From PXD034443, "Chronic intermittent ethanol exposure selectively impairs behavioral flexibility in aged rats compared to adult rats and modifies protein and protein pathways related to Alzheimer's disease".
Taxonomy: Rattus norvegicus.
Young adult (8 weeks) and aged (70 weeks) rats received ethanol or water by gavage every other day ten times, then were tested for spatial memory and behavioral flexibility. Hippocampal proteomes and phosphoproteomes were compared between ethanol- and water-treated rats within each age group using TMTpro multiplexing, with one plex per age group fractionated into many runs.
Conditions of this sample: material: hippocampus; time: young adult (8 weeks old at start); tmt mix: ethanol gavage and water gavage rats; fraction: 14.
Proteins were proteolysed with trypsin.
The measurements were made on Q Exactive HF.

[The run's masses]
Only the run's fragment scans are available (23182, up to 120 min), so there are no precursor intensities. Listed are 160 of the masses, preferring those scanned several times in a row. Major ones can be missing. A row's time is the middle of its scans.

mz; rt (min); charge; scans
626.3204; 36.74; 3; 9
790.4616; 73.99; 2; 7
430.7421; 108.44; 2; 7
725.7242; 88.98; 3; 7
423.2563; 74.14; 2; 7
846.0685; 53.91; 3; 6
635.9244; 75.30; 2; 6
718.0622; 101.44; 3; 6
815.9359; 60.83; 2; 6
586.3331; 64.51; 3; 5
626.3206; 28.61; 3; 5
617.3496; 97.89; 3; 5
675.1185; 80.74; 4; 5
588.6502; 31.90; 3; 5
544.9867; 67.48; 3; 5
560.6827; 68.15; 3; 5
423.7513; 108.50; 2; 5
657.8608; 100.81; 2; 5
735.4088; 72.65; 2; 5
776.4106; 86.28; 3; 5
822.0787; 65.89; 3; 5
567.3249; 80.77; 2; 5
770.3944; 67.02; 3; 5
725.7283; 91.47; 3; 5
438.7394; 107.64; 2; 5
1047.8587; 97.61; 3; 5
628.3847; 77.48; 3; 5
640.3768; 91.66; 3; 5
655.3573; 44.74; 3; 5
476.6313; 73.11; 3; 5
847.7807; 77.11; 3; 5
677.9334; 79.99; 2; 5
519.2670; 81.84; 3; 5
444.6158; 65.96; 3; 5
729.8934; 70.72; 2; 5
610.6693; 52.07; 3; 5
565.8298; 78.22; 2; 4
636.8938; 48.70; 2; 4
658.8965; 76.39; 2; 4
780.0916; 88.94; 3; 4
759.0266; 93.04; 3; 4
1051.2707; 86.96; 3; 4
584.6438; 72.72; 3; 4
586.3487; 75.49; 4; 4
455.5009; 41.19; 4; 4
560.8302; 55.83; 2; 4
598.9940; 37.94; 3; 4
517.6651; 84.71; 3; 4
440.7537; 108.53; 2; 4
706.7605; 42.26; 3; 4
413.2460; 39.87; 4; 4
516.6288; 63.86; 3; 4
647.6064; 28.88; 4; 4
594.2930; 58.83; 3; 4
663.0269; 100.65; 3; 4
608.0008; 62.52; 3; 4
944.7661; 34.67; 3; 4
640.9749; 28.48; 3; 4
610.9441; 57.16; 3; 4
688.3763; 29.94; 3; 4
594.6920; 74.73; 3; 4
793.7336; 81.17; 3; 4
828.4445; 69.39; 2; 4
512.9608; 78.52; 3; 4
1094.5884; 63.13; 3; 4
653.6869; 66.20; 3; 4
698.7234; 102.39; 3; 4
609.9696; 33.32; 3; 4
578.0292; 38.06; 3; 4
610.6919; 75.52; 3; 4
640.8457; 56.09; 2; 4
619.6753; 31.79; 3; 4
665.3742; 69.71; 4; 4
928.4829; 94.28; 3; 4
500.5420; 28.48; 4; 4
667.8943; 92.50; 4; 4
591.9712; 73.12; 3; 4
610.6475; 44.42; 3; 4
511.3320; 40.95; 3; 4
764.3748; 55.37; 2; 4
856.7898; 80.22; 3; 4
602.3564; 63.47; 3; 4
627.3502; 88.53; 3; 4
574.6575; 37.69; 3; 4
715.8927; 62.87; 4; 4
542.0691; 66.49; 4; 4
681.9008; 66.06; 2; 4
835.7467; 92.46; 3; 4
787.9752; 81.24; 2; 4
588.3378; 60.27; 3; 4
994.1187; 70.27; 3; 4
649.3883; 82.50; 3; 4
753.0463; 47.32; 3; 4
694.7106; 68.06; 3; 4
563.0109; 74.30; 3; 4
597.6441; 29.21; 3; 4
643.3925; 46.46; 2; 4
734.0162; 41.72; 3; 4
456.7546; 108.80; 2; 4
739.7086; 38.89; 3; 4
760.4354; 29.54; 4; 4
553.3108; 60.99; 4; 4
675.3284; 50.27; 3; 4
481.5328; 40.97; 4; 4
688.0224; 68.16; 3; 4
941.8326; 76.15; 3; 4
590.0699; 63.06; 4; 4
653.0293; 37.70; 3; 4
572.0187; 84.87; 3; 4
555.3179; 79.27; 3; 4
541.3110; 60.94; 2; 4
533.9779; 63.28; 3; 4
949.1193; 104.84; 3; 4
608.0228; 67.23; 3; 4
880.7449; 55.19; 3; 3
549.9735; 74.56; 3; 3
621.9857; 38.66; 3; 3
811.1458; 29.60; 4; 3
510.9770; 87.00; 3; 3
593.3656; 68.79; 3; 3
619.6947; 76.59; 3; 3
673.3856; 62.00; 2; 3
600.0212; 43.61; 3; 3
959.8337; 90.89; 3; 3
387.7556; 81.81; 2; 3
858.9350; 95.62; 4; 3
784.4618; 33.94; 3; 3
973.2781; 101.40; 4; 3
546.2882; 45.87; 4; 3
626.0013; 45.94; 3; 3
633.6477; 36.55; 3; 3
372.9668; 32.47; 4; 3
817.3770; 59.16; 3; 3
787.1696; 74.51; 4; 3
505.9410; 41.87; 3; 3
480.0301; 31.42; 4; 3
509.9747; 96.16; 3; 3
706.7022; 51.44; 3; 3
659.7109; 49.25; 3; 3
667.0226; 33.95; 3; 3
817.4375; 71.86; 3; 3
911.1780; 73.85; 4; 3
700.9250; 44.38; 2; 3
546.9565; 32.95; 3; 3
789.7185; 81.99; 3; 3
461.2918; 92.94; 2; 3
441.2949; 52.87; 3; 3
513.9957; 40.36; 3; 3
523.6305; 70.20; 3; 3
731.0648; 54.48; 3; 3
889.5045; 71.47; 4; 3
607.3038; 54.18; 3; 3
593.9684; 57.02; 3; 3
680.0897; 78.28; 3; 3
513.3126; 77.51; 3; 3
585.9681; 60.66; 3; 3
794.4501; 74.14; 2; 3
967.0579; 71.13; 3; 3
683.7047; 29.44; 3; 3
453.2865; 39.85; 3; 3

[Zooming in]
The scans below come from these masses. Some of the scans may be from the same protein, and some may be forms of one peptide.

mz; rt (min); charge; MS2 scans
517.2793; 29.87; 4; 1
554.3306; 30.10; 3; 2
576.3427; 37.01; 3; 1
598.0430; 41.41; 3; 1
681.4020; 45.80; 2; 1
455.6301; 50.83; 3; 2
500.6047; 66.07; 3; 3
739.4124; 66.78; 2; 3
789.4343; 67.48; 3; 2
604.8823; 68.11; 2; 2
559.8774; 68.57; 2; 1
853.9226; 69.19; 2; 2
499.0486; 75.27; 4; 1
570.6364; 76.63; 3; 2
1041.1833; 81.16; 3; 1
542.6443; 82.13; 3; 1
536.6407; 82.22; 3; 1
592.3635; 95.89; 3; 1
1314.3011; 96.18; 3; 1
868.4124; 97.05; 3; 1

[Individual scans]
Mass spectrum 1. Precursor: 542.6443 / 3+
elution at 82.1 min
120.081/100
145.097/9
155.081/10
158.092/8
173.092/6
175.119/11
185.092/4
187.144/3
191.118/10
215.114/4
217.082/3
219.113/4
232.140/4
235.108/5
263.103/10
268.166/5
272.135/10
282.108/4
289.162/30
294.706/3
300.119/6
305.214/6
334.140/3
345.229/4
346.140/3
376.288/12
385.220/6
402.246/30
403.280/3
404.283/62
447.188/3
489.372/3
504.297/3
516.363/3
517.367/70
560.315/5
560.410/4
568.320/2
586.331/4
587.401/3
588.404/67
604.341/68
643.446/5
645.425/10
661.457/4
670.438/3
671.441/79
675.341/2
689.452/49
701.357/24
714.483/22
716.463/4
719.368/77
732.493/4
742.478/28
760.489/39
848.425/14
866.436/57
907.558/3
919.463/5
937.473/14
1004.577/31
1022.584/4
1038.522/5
Peptide: (+304.21)-VLATAFDTTLGGR, probability 0.99
Source protein: Heat shock 70 kDa protein 4 (Hspa4, O88600)
Annotation: 120.081 -> imm. F, 145.097 -> int(AT-CO), 155.081 -> int(AT-H2O), 158.092 -> y1-NH3, 173.092 -> int(AT), 175.119 -> y1, 191.118 -> int(AF-CO), 215.114 -> y2-NH3, 217.082 -> int(DT), 219.113 -> int(AF), 232.140 -> y2, 235.108 -> int(FD-CO), 263.103 -> int(FD), 272.135 -> y3-NH3, 289.162 -> y3, 305.214 -> whole tag, 334.140 -> int(AFD), 376.288 -> a1, 385.220 -> y4-NH3, 402.246 -> y4, 404.283 -> b1, 489.372 -> a2, 517.367 -> b2, 560.410 -> a3, 586.331 -> y6-H2O, 588.404 -> b3, 604.341 -> y6, 661.457 -> a4, 671.441 -> b4-H2O, 689.452 -> b4, 701.357 -> y7-H2O, 719.368 -> y7, 732.493 -> a5, 742.478 -> b5-H2O, 760.489 -> b5, 848.425 -> y8-H2O, 866.436 -> y8, 907.558 -> b6, 919.463 -> y9-H2O, 937.473 -> y9, 1004.577 -> b7-H2O, 1022.584 -> b7, 1038.522 -> y10

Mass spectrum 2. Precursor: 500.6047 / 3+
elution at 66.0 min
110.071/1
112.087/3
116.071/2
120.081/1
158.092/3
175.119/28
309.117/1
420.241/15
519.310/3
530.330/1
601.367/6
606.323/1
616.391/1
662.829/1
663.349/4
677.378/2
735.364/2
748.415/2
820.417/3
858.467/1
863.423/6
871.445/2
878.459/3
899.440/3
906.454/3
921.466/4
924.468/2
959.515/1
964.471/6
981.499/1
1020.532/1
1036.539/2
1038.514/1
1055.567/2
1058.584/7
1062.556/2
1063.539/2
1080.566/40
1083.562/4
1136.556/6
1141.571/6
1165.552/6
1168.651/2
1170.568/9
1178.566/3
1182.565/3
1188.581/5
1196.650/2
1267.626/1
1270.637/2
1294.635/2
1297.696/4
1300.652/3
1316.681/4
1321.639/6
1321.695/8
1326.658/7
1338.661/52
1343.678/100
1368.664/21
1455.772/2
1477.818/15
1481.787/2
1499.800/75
Peptide: (+304.21)-DVTGAEALLER with a sodium ion in place of a proton (+21.982 Da); the site is not settled, probability 0.90
Source protein: Spectrin alpha chain, non-erythrocytic 1 (Sptan1, P16086)
Annotation: 112.087 -> imm. R-NH3, 158.092 -> y1-NH3, 175.119 -> y1, 420.241 -> b1, 519.310 -> b2, 530.330 -> y4, 601.367 -> y5, 677.378 -> b4, 735.364 -> y6-NH3, 748.415 -> b5, 863.423 -> y8-NH3, 871.445 -> a6, 899.440 -> b6, 964.471 -> y9-NH3, 981.499 -> y9, 1055.567 -> a8, 1062.556 -> y10-H2O, 1063.539 -> y10-NH3, 1080.566 -> y10, 1083.562 -> b8, 1168.651 -> a9, 1196.650 -> b9, 1499.800 -> precursor

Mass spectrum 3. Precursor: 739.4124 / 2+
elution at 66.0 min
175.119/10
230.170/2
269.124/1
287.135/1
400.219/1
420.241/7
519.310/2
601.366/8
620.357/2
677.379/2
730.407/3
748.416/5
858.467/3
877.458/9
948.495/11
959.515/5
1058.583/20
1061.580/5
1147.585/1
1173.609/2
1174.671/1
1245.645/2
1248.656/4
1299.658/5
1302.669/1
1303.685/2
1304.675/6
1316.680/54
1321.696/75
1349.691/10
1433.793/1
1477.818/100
Relative to scan 2, this peptide measures about 21.98 Da lighter. Recurring here: scan 2's b1, b2, b4, b5, y1 and y5. Moved by the same mass: that scan's b6 to 877.458, b8 to 1061.580, b9 to 1174.671, y9 to 959.515, y10 to 1058.583.
Peptide: (+304.21)-DVTGAEALLER, probability 0.99
Source protein: Spectrin alpha chain, non-erythrocytic 1 (Sptan1, P16086)
Annotation: 175.119 -> y1, 287.135 -> y2-NH3, 400.219 -> y3-NH3, 420.241 -> b1, 519.310 -> b2, 601.366 -> y5, 620.357 -> b3, 677.379 -> b4, 730.407 -> y6, 748.416 -> b5, 858.467 -> y8, 877.458 -> b6, 948.495 -> b7, 959.515 -> y9, 1058.583 -> y10, 1061.580 -> b8, 1174.671 -> b9, 1477.818 -> precursor

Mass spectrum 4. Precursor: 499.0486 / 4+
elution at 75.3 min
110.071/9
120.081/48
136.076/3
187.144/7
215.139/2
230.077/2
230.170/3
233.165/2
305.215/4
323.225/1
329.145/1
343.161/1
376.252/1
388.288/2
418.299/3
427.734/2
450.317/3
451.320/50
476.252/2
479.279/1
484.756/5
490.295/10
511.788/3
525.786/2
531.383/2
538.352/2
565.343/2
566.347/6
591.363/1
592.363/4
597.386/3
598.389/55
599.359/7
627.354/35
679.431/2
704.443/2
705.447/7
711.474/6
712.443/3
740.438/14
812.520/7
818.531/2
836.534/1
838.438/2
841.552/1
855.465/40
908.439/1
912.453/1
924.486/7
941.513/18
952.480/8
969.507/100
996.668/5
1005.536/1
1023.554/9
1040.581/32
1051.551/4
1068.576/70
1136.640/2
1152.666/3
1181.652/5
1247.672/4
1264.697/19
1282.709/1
Peptide: (+304.21)-ANHLDNVITIFK(+304.21), probability 0.99
Source protein: Protein arginine methyltransferase 8 (Prmt8, A0ABK0M8P3)
Annotation: 110.071 -> imm. H, 120.081 -> imm. F, 187.144 -> int(IT-CO), 215.139 -> int(IT), 230.077 -> int(DN), 305.215 -> whole tag, 329.145 -> int(DNV), 343.161 -> int(LDN), 376.252 -> b1, 451.320 -> y1, 476.252 -> b6-H2O++, 490.295 -> b2, 525.786 -> b7-H2O++, 598.389 -> y2, 599.359 -> a3, 627.354 -> b3, 711.474 -> y3, 712.443 -> a4, 740.438 -> b4, 812.520 -> y4, 838.438 -> b5-NH3, 855.465 -> b5, 941.513 -> a6, 952.480 -> b6-NH3, 969.507 -> b6, 1040.581 -> a7, 1051.551 -> b7-NH3, 1068.576 -> b7, 1181.652 -> b8, 1264.697 -> b9-H2O, 1282.709 -> b9
Probable co-eluting peptide: (+304.21)-SSILLIDK(+304.21), 3+, precursor 499.66. Ions: 479.279 -> b2, 566.347 -> y2, 592.363 -> b3, 679.431 -> y3, 705.447 -> b4, 818.531 -> b5

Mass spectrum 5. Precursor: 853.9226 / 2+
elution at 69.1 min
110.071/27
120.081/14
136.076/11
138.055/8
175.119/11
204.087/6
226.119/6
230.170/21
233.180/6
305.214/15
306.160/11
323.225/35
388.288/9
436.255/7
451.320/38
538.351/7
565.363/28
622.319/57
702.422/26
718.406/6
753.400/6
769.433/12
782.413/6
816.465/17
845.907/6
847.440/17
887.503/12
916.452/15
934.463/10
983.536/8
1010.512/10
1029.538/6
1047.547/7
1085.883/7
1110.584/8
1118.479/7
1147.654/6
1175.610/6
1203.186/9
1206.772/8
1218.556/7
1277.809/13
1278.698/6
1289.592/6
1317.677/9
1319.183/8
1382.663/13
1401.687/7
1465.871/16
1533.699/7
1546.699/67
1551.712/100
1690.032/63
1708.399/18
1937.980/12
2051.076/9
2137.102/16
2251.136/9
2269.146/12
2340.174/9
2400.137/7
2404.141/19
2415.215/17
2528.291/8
Peptide: (+304.21)-NAVEEYVYEMR, probability 0.90
Source protein: Heat shock 70 kDa protein 4 (Hspa4, O88600)
Annotation: 136.076 -> imm. Y, 175.119 -> y1, 305.214 -> whole tag, 306.160 -> y2, 718.406 -> b4, 1010.512 -> b6, 1118.479 -> y8, 1401.687 -> b9

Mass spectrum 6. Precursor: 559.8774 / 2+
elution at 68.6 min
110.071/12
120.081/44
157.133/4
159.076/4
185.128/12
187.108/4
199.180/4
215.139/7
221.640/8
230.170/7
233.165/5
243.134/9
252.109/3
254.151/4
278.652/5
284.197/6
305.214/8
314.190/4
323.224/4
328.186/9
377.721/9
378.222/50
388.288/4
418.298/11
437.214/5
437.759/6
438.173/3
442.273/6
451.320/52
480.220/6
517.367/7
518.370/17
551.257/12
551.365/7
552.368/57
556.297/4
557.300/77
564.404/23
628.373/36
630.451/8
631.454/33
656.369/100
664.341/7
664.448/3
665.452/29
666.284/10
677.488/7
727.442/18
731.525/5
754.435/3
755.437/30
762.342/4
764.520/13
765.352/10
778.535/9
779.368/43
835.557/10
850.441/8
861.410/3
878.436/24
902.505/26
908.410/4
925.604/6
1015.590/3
Peptide: LAVASLLK(+304.21), probability 0.90
Source protein: Protein MON2 homolog (Mon2, D3ZCG3)
Annotation: 157.133 -> a2, 185.128 -> b2, 284.197 -> b3, 305.214 -> whole tag, 451.320 -> y1, 551.365 -> precursor-NH3++, 564.404 -> y2, 677.488 -> y3, 764.520 -> y4, 835.557 -> y5

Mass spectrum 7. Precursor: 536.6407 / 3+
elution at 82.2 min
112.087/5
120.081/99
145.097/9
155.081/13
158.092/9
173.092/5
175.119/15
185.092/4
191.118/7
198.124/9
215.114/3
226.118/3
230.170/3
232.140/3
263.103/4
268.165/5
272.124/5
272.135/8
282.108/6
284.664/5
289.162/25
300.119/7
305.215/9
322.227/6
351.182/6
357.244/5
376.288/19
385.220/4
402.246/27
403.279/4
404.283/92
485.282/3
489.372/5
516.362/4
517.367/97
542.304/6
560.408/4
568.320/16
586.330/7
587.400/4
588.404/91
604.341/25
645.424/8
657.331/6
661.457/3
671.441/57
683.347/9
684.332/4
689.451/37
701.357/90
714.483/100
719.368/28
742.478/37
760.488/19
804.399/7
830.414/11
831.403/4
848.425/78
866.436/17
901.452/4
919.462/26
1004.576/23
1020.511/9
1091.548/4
Peptide: unidentified

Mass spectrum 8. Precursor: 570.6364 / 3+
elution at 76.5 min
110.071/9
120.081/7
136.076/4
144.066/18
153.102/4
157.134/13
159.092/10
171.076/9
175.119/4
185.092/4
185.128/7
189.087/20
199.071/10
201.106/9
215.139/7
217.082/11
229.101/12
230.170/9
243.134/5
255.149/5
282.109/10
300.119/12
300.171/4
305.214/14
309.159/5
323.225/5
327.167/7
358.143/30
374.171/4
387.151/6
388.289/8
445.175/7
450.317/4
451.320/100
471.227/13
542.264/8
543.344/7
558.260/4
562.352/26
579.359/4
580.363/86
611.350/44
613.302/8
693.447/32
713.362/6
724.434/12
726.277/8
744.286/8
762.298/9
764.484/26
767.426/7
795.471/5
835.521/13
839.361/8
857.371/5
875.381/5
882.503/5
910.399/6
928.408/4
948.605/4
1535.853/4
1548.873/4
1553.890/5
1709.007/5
Peptide: DTTSPMELAALEK(+304.21), probability 0.99
Source protein: Phosphofurin acidic cluster sorting protein 1 (Pacs1, O88588)
Annotation: 157.134 -> int(LA-CO), 185.092 -> int(SP), 185.128 -> int(LA), 189.087 -> a2, 199.071 -> b2-H2O, 201.106 -> int(PM-CO), 215.139 -> int(EL-CO), 217.082 -> b2, 229.101 -> int(PM), 243.134 -> int(EL), 300.119 -> b3-H2O, 305.214 -> whole tag, 358.143 -> int(PME), 374.171 -> int(MEL), 387.151 -> b4-H2O, 445.175 -> int(SPME), 451.320 -> y1, 471.227 -> int(PMEL), 542.264 -> int(PMELA), 562.352 -> y2-H2O, 580.363 -> y2, 613.302 -> int(PMELAA), 693.447 -> y3, 744.286 -> b7-H2O, 762.298 -> b7, 764.484 -> y4, 835.521 -> y5, 857.371 -> b8-H2O, 875.381 -> b8, 928.408 -> b9-H2O, 948.605 -> y6

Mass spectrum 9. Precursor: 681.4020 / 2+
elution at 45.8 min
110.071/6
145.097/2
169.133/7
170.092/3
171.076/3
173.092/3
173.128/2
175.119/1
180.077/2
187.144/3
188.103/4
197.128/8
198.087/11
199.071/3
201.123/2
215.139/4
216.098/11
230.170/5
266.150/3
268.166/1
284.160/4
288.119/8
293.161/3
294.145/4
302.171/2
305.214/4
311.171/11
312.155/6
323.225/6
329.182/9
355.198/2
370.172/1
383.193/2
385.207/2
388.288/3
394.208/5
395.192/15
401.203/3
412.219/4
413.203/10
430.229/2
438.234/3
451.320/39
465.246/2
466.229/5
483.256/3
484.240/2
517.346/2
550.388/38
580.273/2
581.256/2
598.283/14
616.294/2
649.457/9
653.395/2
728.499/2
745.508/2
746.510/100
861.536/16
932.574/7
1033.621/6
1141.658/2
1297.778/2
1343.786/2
Peptide: QSLTADPVVK(+304.21), probability 0.99
Source protein: Heat shock 70 kDa protein 4 (Hspa4, O88600)
Annotation: 145.097 -> int(TA-CO), 169.133 -> int(PV-CO), 173.092 -> int(TA), 173.128 -> int(SL-CO), 187.144 -> int(LT-CO), 188.103 -> a2, 197.128 -> int(PV), 198.087 -> b2-H2O, 199.071 -> b2-NH3, 201.123 -> int(SL), 215.139 -> int(LT), 216.098 -> b2, 284.160 -> int(SLT-H2O), 288.119 -> int(TAD), 302.171 -> int(SLT), 305.214 -> whole tag, 311.171 -> b3-H2O, 312.155 -> b3-NH3, 329.182 -> b3, 383.193 -> int(ADPV), 401.203 -> int(LTAD), 412.219 -> b4-H2O, 413.203 -> b4-NH3, 430.229 -> b4, 451.320 -> y1, 483.256 -> b5-H2O, 484.240 -> b5-NH3, 550.388 -> y2, 598.283 -> b6-H2O, 616.294 -> b6, 649.457 -> y3, 728.499 -> y4-H2O, 746.510 -> y4, 861.536 -> y5, 932.574 -> y6, 1033.621 -> y7

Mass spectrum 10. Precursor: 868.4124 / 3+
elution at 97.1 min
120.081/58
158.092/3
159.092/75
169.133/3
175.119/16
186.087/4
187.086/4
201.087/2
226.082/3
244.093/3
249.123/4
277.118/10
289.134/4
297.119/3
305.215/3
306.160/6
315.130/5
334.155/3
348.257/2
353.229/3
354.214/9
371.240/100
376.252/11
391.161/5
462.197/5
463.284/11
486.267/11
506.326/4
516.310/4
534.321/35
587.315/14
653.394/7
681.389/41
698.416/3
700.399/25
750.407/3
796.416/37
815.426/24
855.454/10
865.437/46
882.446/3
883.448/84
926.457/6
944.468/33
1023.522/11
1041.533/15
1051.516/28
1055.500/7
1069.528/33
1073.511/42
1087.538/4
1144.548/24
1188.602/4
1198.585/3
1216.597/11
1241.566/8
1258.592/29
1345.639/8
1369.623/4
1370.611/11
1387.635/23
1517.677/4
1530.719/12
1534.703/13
Peptide: (+304.21)-ASAFN(+0.98)SWFENAEEDLTDPVR, probability 0.99
Source protein: Spectrin alpha chain, non-erythrocytic 1 (Sptan1, P16086)
Annotation: 120.081 -> imm. F, 158.092 -> y1-NH3, 159.092 -> imm. W, 175.119 -> y1, 186.087 -> int(NA), 201.087 -> int(AE), 226.082 -> int(EN-H2O), 244.093 -> int(EN), 249.123 -> int(FE-CO), 277.118 -> int(FE), 297.119 -> int(ENA-H2O), 305.215 -> whole tag, 306.160 -> int(WF-CO), 315.130 -> int(ENA), 334.155 -> int(WF), 348.257 -> a1, 353.229 -> y3-H2O, 354.214 -> y3-NH3, 371.240 -> y3, 376.252 -> b1, 391.161 -> int(FEN), 462.197 -> int(FENA), 463.284 -> b2, 486.267 -> y4, 506.326 -> a3, 516.310 -> b3-H2O, 534.321 -> b3, 587.315 -> y5, 653.394 -> a4, 681.389 -> b4, 700.399 -> y6, 796.416 -> b5, 815.426 -> y7, 855.454 -> a6, 865.437 -> b6-H2O, 883.448 -> b6, 926.457 -> y8-H2O, 944.468 -> y8, 1041.533 -> a7, 1051.516 -> b7-H2O, 1055.500 -> y9-H2O, 1069.528 -> b7, 1073.511 -> y9, 1144.548 -> y10, 1188.602 -> a8, 1198.585 -> b8-H2O, 1216.597 -> b8, 1241.566 -> y11-NH3, 1258.592 -> y11, 1345.639 -> b9, 1369.623 -> y12-H2O, 1370.611 -> y12-NH3, 1387.635 -> y12, 1517.677 -> y13-NH3, 1530.719 -> b11, 1534.703 -> y13

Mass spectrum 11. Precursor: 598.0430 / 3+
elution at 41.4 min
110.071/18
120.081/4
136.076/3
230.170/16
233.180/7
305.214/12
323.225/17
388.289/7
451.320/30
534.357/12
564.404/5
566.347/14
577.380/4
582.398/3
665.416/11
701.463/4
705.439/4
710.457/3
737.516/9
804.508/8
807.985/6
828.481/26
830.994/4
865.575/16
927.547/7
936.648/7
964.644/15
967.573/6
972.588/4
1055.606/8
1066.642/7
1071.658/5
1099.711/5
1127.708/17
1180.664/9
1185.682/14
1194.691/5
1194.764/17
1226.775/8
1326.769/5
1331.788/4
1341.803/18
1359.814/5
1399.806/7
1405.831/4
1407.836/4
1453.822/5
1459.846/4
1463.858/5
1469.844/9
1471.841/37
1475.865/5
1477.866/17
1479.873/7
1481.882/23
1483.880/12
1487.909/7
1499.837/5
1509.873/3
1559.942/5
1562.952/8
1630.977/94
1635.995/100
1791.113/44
Peptide: (+304.21)-K(+304.21)QVYVDK(+304.21), probability 0.99
Source protein: Heat shock 70 kDa protein 4 (Hspa4, O88600)
Annotation: 136.076 -> imm. Y, 305.214 -> whole tag, 451.320 -> y1, 566.347 -> y2, 665.416 -> y3, 737.516 -> b1, 828.481 -> y4, 865.575 -> b2, 927.547 -> y5, 936.648 -> a3, 964.644 -> b3, 1055.606 -> y6, 1099.711 -> a4, 1127.708 -> b4, 1226.775 -> b5, 1341.803 -> b6

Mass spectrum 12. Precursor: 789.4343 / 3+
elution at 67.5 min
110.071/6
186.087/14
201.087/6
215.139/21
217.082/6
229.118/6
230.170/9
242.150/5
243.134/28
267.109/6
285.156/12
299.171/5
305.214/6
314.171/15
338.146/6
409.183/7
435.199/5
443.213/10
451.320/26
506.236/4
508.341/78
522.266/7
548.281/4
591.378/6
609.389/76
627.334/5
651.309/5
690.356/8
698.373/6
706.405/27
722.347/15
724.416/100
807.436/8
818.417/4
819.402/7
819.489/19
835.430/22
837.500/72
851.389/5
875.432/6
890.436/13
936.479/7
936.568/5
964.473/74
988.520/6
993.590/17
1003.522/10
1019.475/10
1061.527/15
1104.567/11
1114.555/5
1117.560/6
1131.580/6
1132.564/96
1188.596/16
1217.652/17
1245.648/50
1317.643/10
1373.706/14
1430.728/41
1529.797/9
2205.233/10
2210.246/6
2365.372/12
Peptide: LEAELAAHEPAIQGVLDTGK(+304.21), probability 0.99
Source protein: Spectrin alpha chain, non-erythrocytic 1 (Sptan1, P16086)
Annotation: 110.071 -> imm. H, 186.087 -> int(QG), 201.087 -> int(EA), 215.139 -> a2, 217.082 -> int(DT), 229.118 -> int(LD), 242.150 -> int(IQ), 243.134 -> b2, 267.109 -> int(HE), 285.156 -> int(QGV), 299.171 -> int(IQG), 305.214 -> whole tag, 314.171 -> b3, 338.146 -> int(AHE), 409.183 -> int(AAHE), 435.199 -> int(AHEP), 443.213 -> b4, 451.320 -> y1, 508.341 -> y2, 522.266 -> b10-H2O++, 591.378 -> y3-H2O, 609.389 -> y3, 627.334 -> b6, 698.373 -> b7, 706.405 -> y4-H2O, 724.416 -> y4, 807.436 -> a8, 819.489 -> y5-H2O, 835.430 -> b8, 837.500 -> y5, 936.479 -> a9, 936.568 -> y6, 964.473 -> b9, 993.590 -> y7, 1061.527 -> b10, 1104.567 -> a11, 1114.555 -> b11-H2O, 1132.564 -> b11, 1217.652 -> a12, 1245.648 -> b12, 1373.706 -> b13, 1430.728 -> b14, 1529.797 -> b15

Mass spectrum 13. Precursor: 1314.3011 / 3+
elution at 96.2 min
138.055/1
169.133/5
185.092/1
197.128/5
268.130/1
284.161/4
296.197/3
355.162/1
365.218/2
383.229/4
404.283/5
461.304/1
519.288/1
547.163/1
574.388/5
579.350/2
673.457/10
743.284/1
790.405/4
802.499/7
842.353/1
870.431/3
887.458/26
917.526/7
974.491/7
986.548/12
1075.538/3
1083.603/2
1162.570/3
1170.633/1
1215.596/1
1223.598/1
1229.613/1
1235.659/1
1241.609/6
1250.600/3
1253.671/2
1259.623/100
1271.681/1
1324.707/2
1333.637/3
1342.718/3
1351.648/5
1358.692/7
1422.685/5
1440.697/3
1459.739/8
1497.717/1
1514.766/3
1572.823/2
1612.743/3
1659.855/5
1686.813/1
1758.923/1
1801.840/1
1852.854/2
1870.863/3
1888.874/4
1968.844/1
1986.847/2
Peptide: (+304.21)-VGLVEDS(+79.97)PSTAGDGDDSPVVSLTVPSTSPPSSSGLSR, probability 0.98
Source protein: Phosphofurin acidic cluster sorting protein 1 (Pacs1, O88588)
Annotation: 169.133 -> int(PV-CO), 185.092 -> int(PS), 197.128 -> int(PV), 284.161 -> int(SPV), 296.197 -> int(PVV), 383.229 -> int(SPVV), 404.283 -> b1, 461.304 -> b2, 519.288 -> y5, 574.388 -> b3, 673.457 -> b4, 790.405 -> y8, 802.499 -> b5, 870.431 -> y9-NH3, 887.458 -> y9, 917.526 -> b6, 974.491 -> y10, 986.548 -> b7-H3PO4, 1075.538 -> y11, 1083.603 -> b8-H3PO4, 1162.570 -> y12, 1170.633 -> b9-H3PO4, 1241.609 -> y13-H2O, 1250.600 -> b9-H2O, 1259.623 -> y13, 1271.681 -> b10-H3PO4, 1342.718 -> b11-H3PO4, 1351.648 -> b10-H2O, 1358.692 -> y14, 1422.685 -> b11-H2O, 1440.697 -> b11, 1459.739 -> y15, 1497.717 -> b12, 1514.766 -> b13-H3PO4, 1572.823 -> y16, 1612.743 -> b13, 1659.855 -> y17, 1686.813 -> b15-H3PO4, 1758.923 -> y18, 1801.840 -> b16-H3PO4, 1888.874 -> b17-H3PO4, 1968.844 -> b17-H2O, 1986.847 -> b17

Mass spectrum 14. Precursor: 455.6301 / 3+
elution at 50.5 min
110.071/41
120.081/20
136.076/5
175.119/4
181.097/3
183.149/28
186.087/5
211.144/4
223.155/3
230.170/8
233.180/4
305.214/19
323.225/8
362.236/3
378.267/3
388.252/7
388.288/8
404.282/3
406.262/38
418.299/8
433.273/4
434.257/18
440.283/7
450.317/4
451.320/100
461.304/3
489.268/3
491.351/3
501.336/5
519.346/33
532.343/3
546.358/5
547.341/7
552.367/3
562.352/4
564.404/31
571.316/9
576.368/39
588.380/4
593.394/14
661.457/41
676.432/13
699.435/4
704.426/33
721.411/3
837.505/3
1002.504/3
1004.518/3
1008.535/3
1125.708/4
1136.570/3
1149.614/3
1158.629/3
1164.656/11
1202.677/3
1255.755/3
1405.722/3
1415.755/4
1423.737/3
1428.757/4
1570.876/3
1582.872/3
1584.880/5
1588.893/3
Peptide: (+304.21)-TLGQPIK(+304.21), probability 0.99
Source protein: Heat shock 70 kDa protein 4 (Hspa4, O88600)
Annotation: 183.149 -> int(PI-CO), 186.087 -> int(GQ), 211.144 -> int(PI), 305.214 -> whole tag, 378.267 -> a1, 406.262 -> b1, 451.320 -> y1, 491.351 -> a2, 501.336 -> b2-H2O, 519.346 -> b2, 564.404 -> y2, 576.368 -> b3, 661.457 -> y3, 676.432 -> a4, 704.426 -> b4

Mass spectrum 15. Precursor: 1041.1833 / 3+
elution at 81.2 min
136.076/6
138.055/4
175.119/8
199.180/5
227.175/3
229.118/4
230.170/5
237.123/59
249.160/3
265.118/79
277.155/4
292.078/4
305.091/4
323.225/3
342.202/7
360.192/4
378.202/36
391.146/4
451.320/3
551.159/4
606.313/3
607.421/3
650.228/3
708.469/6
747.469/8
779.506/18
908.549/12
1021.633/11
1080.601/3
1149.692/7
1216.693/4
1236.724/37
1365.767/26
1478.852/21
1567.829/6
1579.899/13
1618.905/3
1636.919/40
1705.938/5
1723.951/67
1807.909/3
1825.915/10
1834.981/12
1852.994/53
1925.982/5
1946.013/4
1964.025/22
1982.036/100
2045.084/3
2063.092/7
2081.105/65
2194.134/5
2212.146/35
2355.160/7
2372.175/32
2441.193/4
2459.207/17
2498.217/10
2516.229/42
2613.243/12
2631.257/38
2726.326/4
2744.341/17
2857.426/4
Peptide: TYLLDGSC(+57.02)MVEESGTLESQLEATK(+304.21)R, probability 0.99
Source protein: Spectrin alpha chain, non-erythrocytic 1 (Sptan1, P16086)
Annotation: 136.076 -> imm. Y, 175.119 -> y1, 199.180 -> int(LL-CO), 227.175 -> int(LL), 229.118 -> int(LD), 237.123 -> a2, 249.160 -> int(YL-CO), 265.118 -> b2, 277.155 -> int(YL), 292.078 -> int(C(+57.02)M), 305.091 -> int(GSC(+57.02)), 342.202 -> int(LLD), 360.192 -> b3-H2O, 378.202 -> b3, 391.146 -> int(C(+57.02)MV), 606.313 -> b5, 607.421 -> y2, 708.469 -> y3, 779.506 -> y4, 908.549 -> y5, 1021.633 -> y6, 1149.692 -> y7, 1236.724 -> y8, 1365.767 -> y9, 1478.852 -> y10, 1579.899 -> y11, 1618.905 -> y12-H2O, 1636.919 -> y12, 1705.938 -> y13-H2O, 1723.951 -> y13, 1834.981 -> y14-H2O, 1852.994 -> y14, 1964.025 -> y15-H2O, 1982.036 -> y15, 2063.092 -> y16-H2O, 2081.105 -> y16, 2194.134 -> y17-H2O, 2212.146 -> y17, 2355.160 -> y18-NH3, 2372.175 -> y18, 2441.193 -> y19-H2O, 2459.207 -> y19, 2498.217 -> y20-H2O, 2516.229 -> y20, 2613.243 -> y21-H2O, 2631.257 -> y21, 2726.326 -> y22-H2O, 2744.341 -> y22, 2857.426 -> y23

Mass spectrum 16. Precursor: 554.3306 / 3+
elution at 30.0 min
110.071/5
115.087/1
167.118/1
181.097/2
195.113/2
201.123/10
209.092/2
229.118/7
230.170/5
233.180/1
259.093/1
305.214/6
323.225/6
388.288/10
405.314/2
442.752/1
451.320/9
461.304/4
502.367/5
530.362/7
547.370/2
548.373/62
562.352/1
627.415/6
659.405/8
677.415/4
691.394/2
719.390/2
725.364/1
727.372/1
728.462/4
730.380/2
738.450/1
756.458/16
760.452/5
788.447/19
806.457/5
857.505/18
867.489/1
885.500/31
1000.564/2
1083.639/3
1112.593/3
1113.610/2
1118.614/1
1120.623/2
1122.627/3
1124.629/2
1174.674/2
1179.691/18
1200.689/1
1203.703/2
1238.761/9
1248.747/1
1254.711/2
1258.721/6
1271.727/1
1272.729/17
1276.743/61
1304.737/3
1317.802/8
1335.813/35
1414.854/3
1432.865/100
Peptide: VEPPK(+304.21)EEPK(+304.21), probability 0.99
Source protein: Heat shock 70 kDa protein 4 (Hspa4, O88600)
Annotation: 167.118 -> int(PP-CO), 195.113 -> int(PP), 201.123 -> a2, 229.118 -> b2, 259.093 -> int(EE), 305.214 -> whole tag, 451.320 -> y1, 530.362 -> y2-H2O, 548.373 -> y2, 562.352 -> int(K(+304.21)E), 627.415 -> int(PPK(+304.21)), 659.405 -> y3-H2O, 677.415 -> y3, 691.394 -> int(K(+304.21)EE), 756.458 -> int(EPPK(+304.21)), 788.447 -> y4-H2O, 806.457 -> y4, 885.500 -> int(PPK(+304.21)EE), 1113.610 -> b7, 1238.761 -> y5, 1317.802 -> y6-H2O, 1335.813 -> y6, 1414.854 -> y7-H2O, 1432.865 -> y7

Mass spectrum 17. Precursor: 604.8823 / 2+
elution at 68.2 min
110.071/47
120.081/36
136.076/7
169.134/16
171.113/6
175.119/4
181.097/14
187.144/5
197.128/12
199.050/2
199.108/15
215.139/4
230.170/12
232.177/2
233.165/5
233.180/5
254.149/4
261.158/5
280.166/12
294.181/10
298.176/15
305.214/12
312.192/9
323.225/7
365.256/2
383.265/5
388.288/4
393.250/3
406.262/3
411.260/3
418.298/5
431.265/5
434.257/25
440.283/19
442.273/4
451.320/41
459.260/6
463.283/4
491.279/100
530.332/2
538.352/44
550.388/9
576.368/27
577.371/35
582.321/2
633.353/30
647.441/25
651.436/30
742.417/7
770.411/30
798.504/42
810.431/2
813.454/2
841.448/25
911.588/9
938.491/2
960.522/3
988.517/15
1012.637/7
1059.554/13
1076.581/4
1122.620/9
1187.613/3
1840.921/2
Peptide: VPTIFLSK(+304.21), probability 0.99
Source protein: Phosphofurin acidic cluster sorting protein 1 (Pacs1, O88588)
Annotation: 120.081 -> imm. F, 169.134 -> a2, 197.128 -> b2, 280.166 -> b3-H2O, 294.181 -> int(PTI-H2O), 298.176 -> b3, 305.214 -> whole tag, 312.192 -> int(PTI), 383.265 -> a4, 393.250 -> b4-H2O, 411.260 -> b4, 451.320 -> y1, 459.260 -> int(PTIF), 538.352 -> y2, 651.436 -> y3, 798.504 -> y4, 911.588 -> y5, 1012.637 -> y6

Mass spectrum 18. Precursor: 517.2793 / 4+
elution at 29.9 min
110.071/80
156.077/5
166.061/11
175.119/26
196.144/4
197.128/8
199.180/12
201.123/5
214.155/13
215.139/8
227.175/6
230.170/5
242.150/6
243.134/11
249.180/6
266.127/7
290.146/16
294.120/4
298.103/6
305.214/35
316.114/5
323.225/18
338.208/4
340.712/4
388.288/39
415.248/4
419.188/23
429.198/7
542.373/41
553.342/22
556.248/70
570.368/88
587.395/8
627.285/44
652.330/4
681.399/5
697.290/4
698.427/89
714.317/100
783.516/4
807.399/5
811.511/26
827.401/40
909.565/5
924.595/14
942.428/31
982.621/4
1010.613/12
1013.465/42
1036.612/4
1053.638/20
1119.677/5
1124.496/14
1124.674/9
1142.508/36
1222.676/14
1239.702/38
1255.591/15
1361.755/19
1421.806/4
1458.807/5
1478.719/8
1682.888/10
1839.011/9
Peptide: K(+304.21)HQLLEADISAHEDR, probability 0.60; (+304.21)-KHQLLEADISAHEDR, probability 0.40
Localization is not certain.
Source protein: Spectrin alpha chain, non-erythrocytic 1 (Sptan1, P16086)
Annotation (best match): 110.071 -> imm. H, 175.119 -> y1, 199.180 -> int(LL-CO), 201.123 -> int(IS), 214.155 -> int(QL-CO), 215.139 -> int(LE-CO), 227.175 -> int(LL), 242.150 -> int(QL), 243.134 -> int(LE), 266.127 -> int(HQ), 290.146 -> y2, 298.103 -> int(EAD-H2O), 305.214 -> whole tag, 316.114 -> int(EAD), 340.712 -> b3-H2O++, 419.188 -> y3, 429.198 -> int(LEAD), 542.373 -> a2, 553.342 -> b2-NH3, 556.248 -> y4, 570.368 -> b2, 627.285 -> y5, 681.399 -> b3-NH3, 697.290 -> y6-NH3, 698.427 -> b3, 714.317 -> y6, 783.516 -> a4, 811.511 -> b4, 827.401 -> y7, 924.595 -> b5, 942.428 -> y8, 1013.465 -> y9, 1036.612 -> b6-NH3, 1053.638 -> b6, 1124.496 -> y10-H2O, 1124.674 -> b7, 1142.508 -> y10, 1222.676 -> b8-NH3, 1239.702 -> b8, 1255.591 -> y11, 1421.806 -> b10-H2O, 1478.719 -> y13-H2O

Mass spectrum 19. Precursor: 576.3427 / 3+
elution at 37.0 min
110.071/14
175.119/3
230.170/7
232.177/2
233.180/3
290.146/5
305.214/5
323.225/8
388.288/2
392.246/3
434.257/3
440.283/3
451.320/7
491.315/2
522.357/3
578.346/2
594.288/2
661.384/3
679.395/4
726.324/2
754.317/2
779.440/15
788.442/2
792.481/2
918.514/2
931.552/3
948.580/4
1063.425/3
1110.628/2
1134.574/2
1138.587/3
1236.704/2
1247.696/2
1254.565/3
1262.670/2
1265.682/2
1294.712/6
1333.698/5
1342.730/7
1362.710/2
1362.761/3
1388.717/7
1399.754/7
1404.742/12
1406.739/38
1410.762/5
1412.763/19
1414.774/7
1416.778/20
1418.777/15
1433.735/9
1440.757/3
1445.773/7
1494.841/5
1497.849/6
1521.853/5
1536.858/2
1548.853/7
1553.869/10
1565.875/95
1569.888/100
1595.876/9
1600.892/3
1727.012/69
Peptide: (+304.21)-SVSTLRPC(+57.02)AK(+304.21), probability 0.90
Source protein: Protein MON2 homolog (Mon2, D3ZCG3)
Annotation: 305.214 -> whole tag, 392.246 -> b1, 451.320 -> y1, 491.315 -> b2, 522.357 -> y2, 578.346 -> b3, 661.384 -> b4-H2O, 679.395 -> b4, 779.440 -> y4, 792.481 -> b5, 918.514 -> y5-NH3, 931.552 -> b6-NH3, 948.580 -> b6, 1236.704 -> y8, 1727.012 -> precursor

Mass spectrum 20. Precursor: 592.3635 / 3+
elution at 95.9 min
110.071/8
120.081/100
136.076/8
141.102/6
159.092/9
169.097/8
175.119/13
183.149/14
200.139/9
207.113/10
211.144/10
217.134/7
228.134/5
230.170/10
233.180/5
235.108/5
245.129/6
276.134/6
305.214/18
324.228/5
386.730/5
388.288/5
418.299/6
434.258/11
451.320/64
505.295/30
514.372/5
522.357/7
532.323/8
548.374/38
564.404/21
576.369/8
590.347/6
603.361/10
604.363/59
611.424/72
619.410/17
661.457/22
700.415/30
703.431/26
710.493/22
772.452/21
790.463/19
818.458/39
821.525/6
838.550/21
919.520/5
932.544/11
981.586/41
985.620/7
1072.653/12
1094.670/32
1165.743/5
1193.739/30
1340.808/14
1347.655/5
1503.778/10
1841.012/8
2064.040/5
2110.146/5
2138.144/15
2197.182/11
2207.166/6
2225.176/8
Peptide: (+304.21)-EAVVSFQVPLILR, probability 0.99
Source protein: SID1 transmembrane family member 2 (Sidt2, D3ZEH5)
Annotation: 120.081 -> imm. F, 175.119 -> y1, 183.149 -> int(PL-CO), 200.139 -> int(QV-CO), 207.113 -> int(SF-CO), 211.144 -> int(PL), 228.134 -> int(QV), 235.108 -> int(SF), 276.134 -> int(FQ), 305.214 -> whole tag, 324.228 -> int(PLI), 434.258 -> b1, 505.295 -> b2, 514.372 -> y4, 576.369 -> a3, 604.363 -> b3, 611.424 -> y5, 703.431 -> b4, 710.493 -> y6, 772.452 -> b5-H2O, 790.463 -> b5, 821.525 -> y7-NH3, 838.550 -> y7, 919.520 -> b6-H2O, 985.620 -> y8, 1072.653 -> y9

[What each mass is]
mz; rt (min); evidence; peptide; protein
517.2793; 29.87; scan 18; K(+304.21)HQLLEADISAHEDR (site uncertain); Sptan1
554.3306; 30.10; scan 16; VEPPK(+304.21)EEPK(+304.21); Hspa4
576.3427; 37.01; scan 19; (+304.21)-SVSTLRPC(+57.02)AK(+304.21); Mon2
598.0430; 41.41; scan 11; (+304.21)-K(+304.21)QVYVDK(+304.21); Hspa4
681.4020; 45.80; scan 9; QSLTADPVVK(+304.21); Hspa4
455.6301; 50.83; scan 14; (+304.21)-TLGQPIK(+304.21); Hspa4
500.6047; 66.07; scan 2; (+304.21)-DVTGAEALLER and a sodium ion in place of a proton (+21.982 Da), position not fixed by the fragments; Sptan1
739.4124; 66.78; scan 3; (+304.21)-DVTGAEALLER; Sptan1
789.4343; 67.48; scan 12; LEAELAAHEPAIQGVLDTGK(+304.21); Sptan1
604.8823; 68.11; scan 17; VPTIFLSK(+304.21); Pacs1
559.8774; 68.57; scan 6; LAVASLLK(+304.21); Mon2
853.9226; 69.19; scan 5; (+304.21)-NAVEEYVYEMR; Hspa4
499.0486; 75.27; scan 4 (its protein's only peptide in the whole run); (+304.21)-ANHLDNVITIFK(+304.21); Prmt8 (rests on one peptide)
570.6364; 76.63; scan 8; DTTSPMELAALEK(+304.21); Pacs1
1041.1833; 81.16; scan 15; TYLLDGSC(+57.02)MVEESGTLESQLEATK(+304.21)R; Sptan1
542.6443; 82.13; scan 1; (+304.21)-VLATAFDTTLGGR; Hspa4
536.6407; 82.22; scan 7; not assigned; -
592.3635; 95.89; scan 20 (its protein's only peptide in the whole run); (+304.21)-EAVVSFQVPLILR; Sidt2 (rests on one peptide)
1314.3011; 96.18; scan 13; (+304.21)-VGLVEDS(+79.97)PSTAGDGDDSPVVSLTVPSTSPPSSSGLSR; Pacs1
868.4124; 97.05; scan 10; (+304.21)-ASAFN(+0.98)SWFENAEEDLTDPVR; Sptan1

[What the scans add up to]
- Scans 1, 5, 9, 11, 14 and 16: 6 peptides of Heat shock 70 kDa protein 4 (Hspa4, O88600). These scans cover residues 222-234, 619-629, 668-674, 680-686, 755-764 and 790-798 of its 840 residues.
- Scans 2, 3, 10, 12, 15 and 18: 5 peptides of Spectrin alpha chain, non-erythrocytic 1 (Sptan1, P16086). These scans cover residues 1370-1380, 1699-1713, 1809-1828, 2100-2119 and 2226-2250 of its 2472 residues.
- Scans 6 and 19: 2 peptides of Protein MON2 homolog (Mon2, D3ZCG3). These scans cover residues 204-213 and 1459-1466 of its 1715 residues.
- Scans 8, 13 and 17: 3 peptides of Phosphofurin acidic cluster sorting protein 1 (Pacs1, O88588). These scans cover residues 425-437, 752-788 and 884-891 of its 961 residues.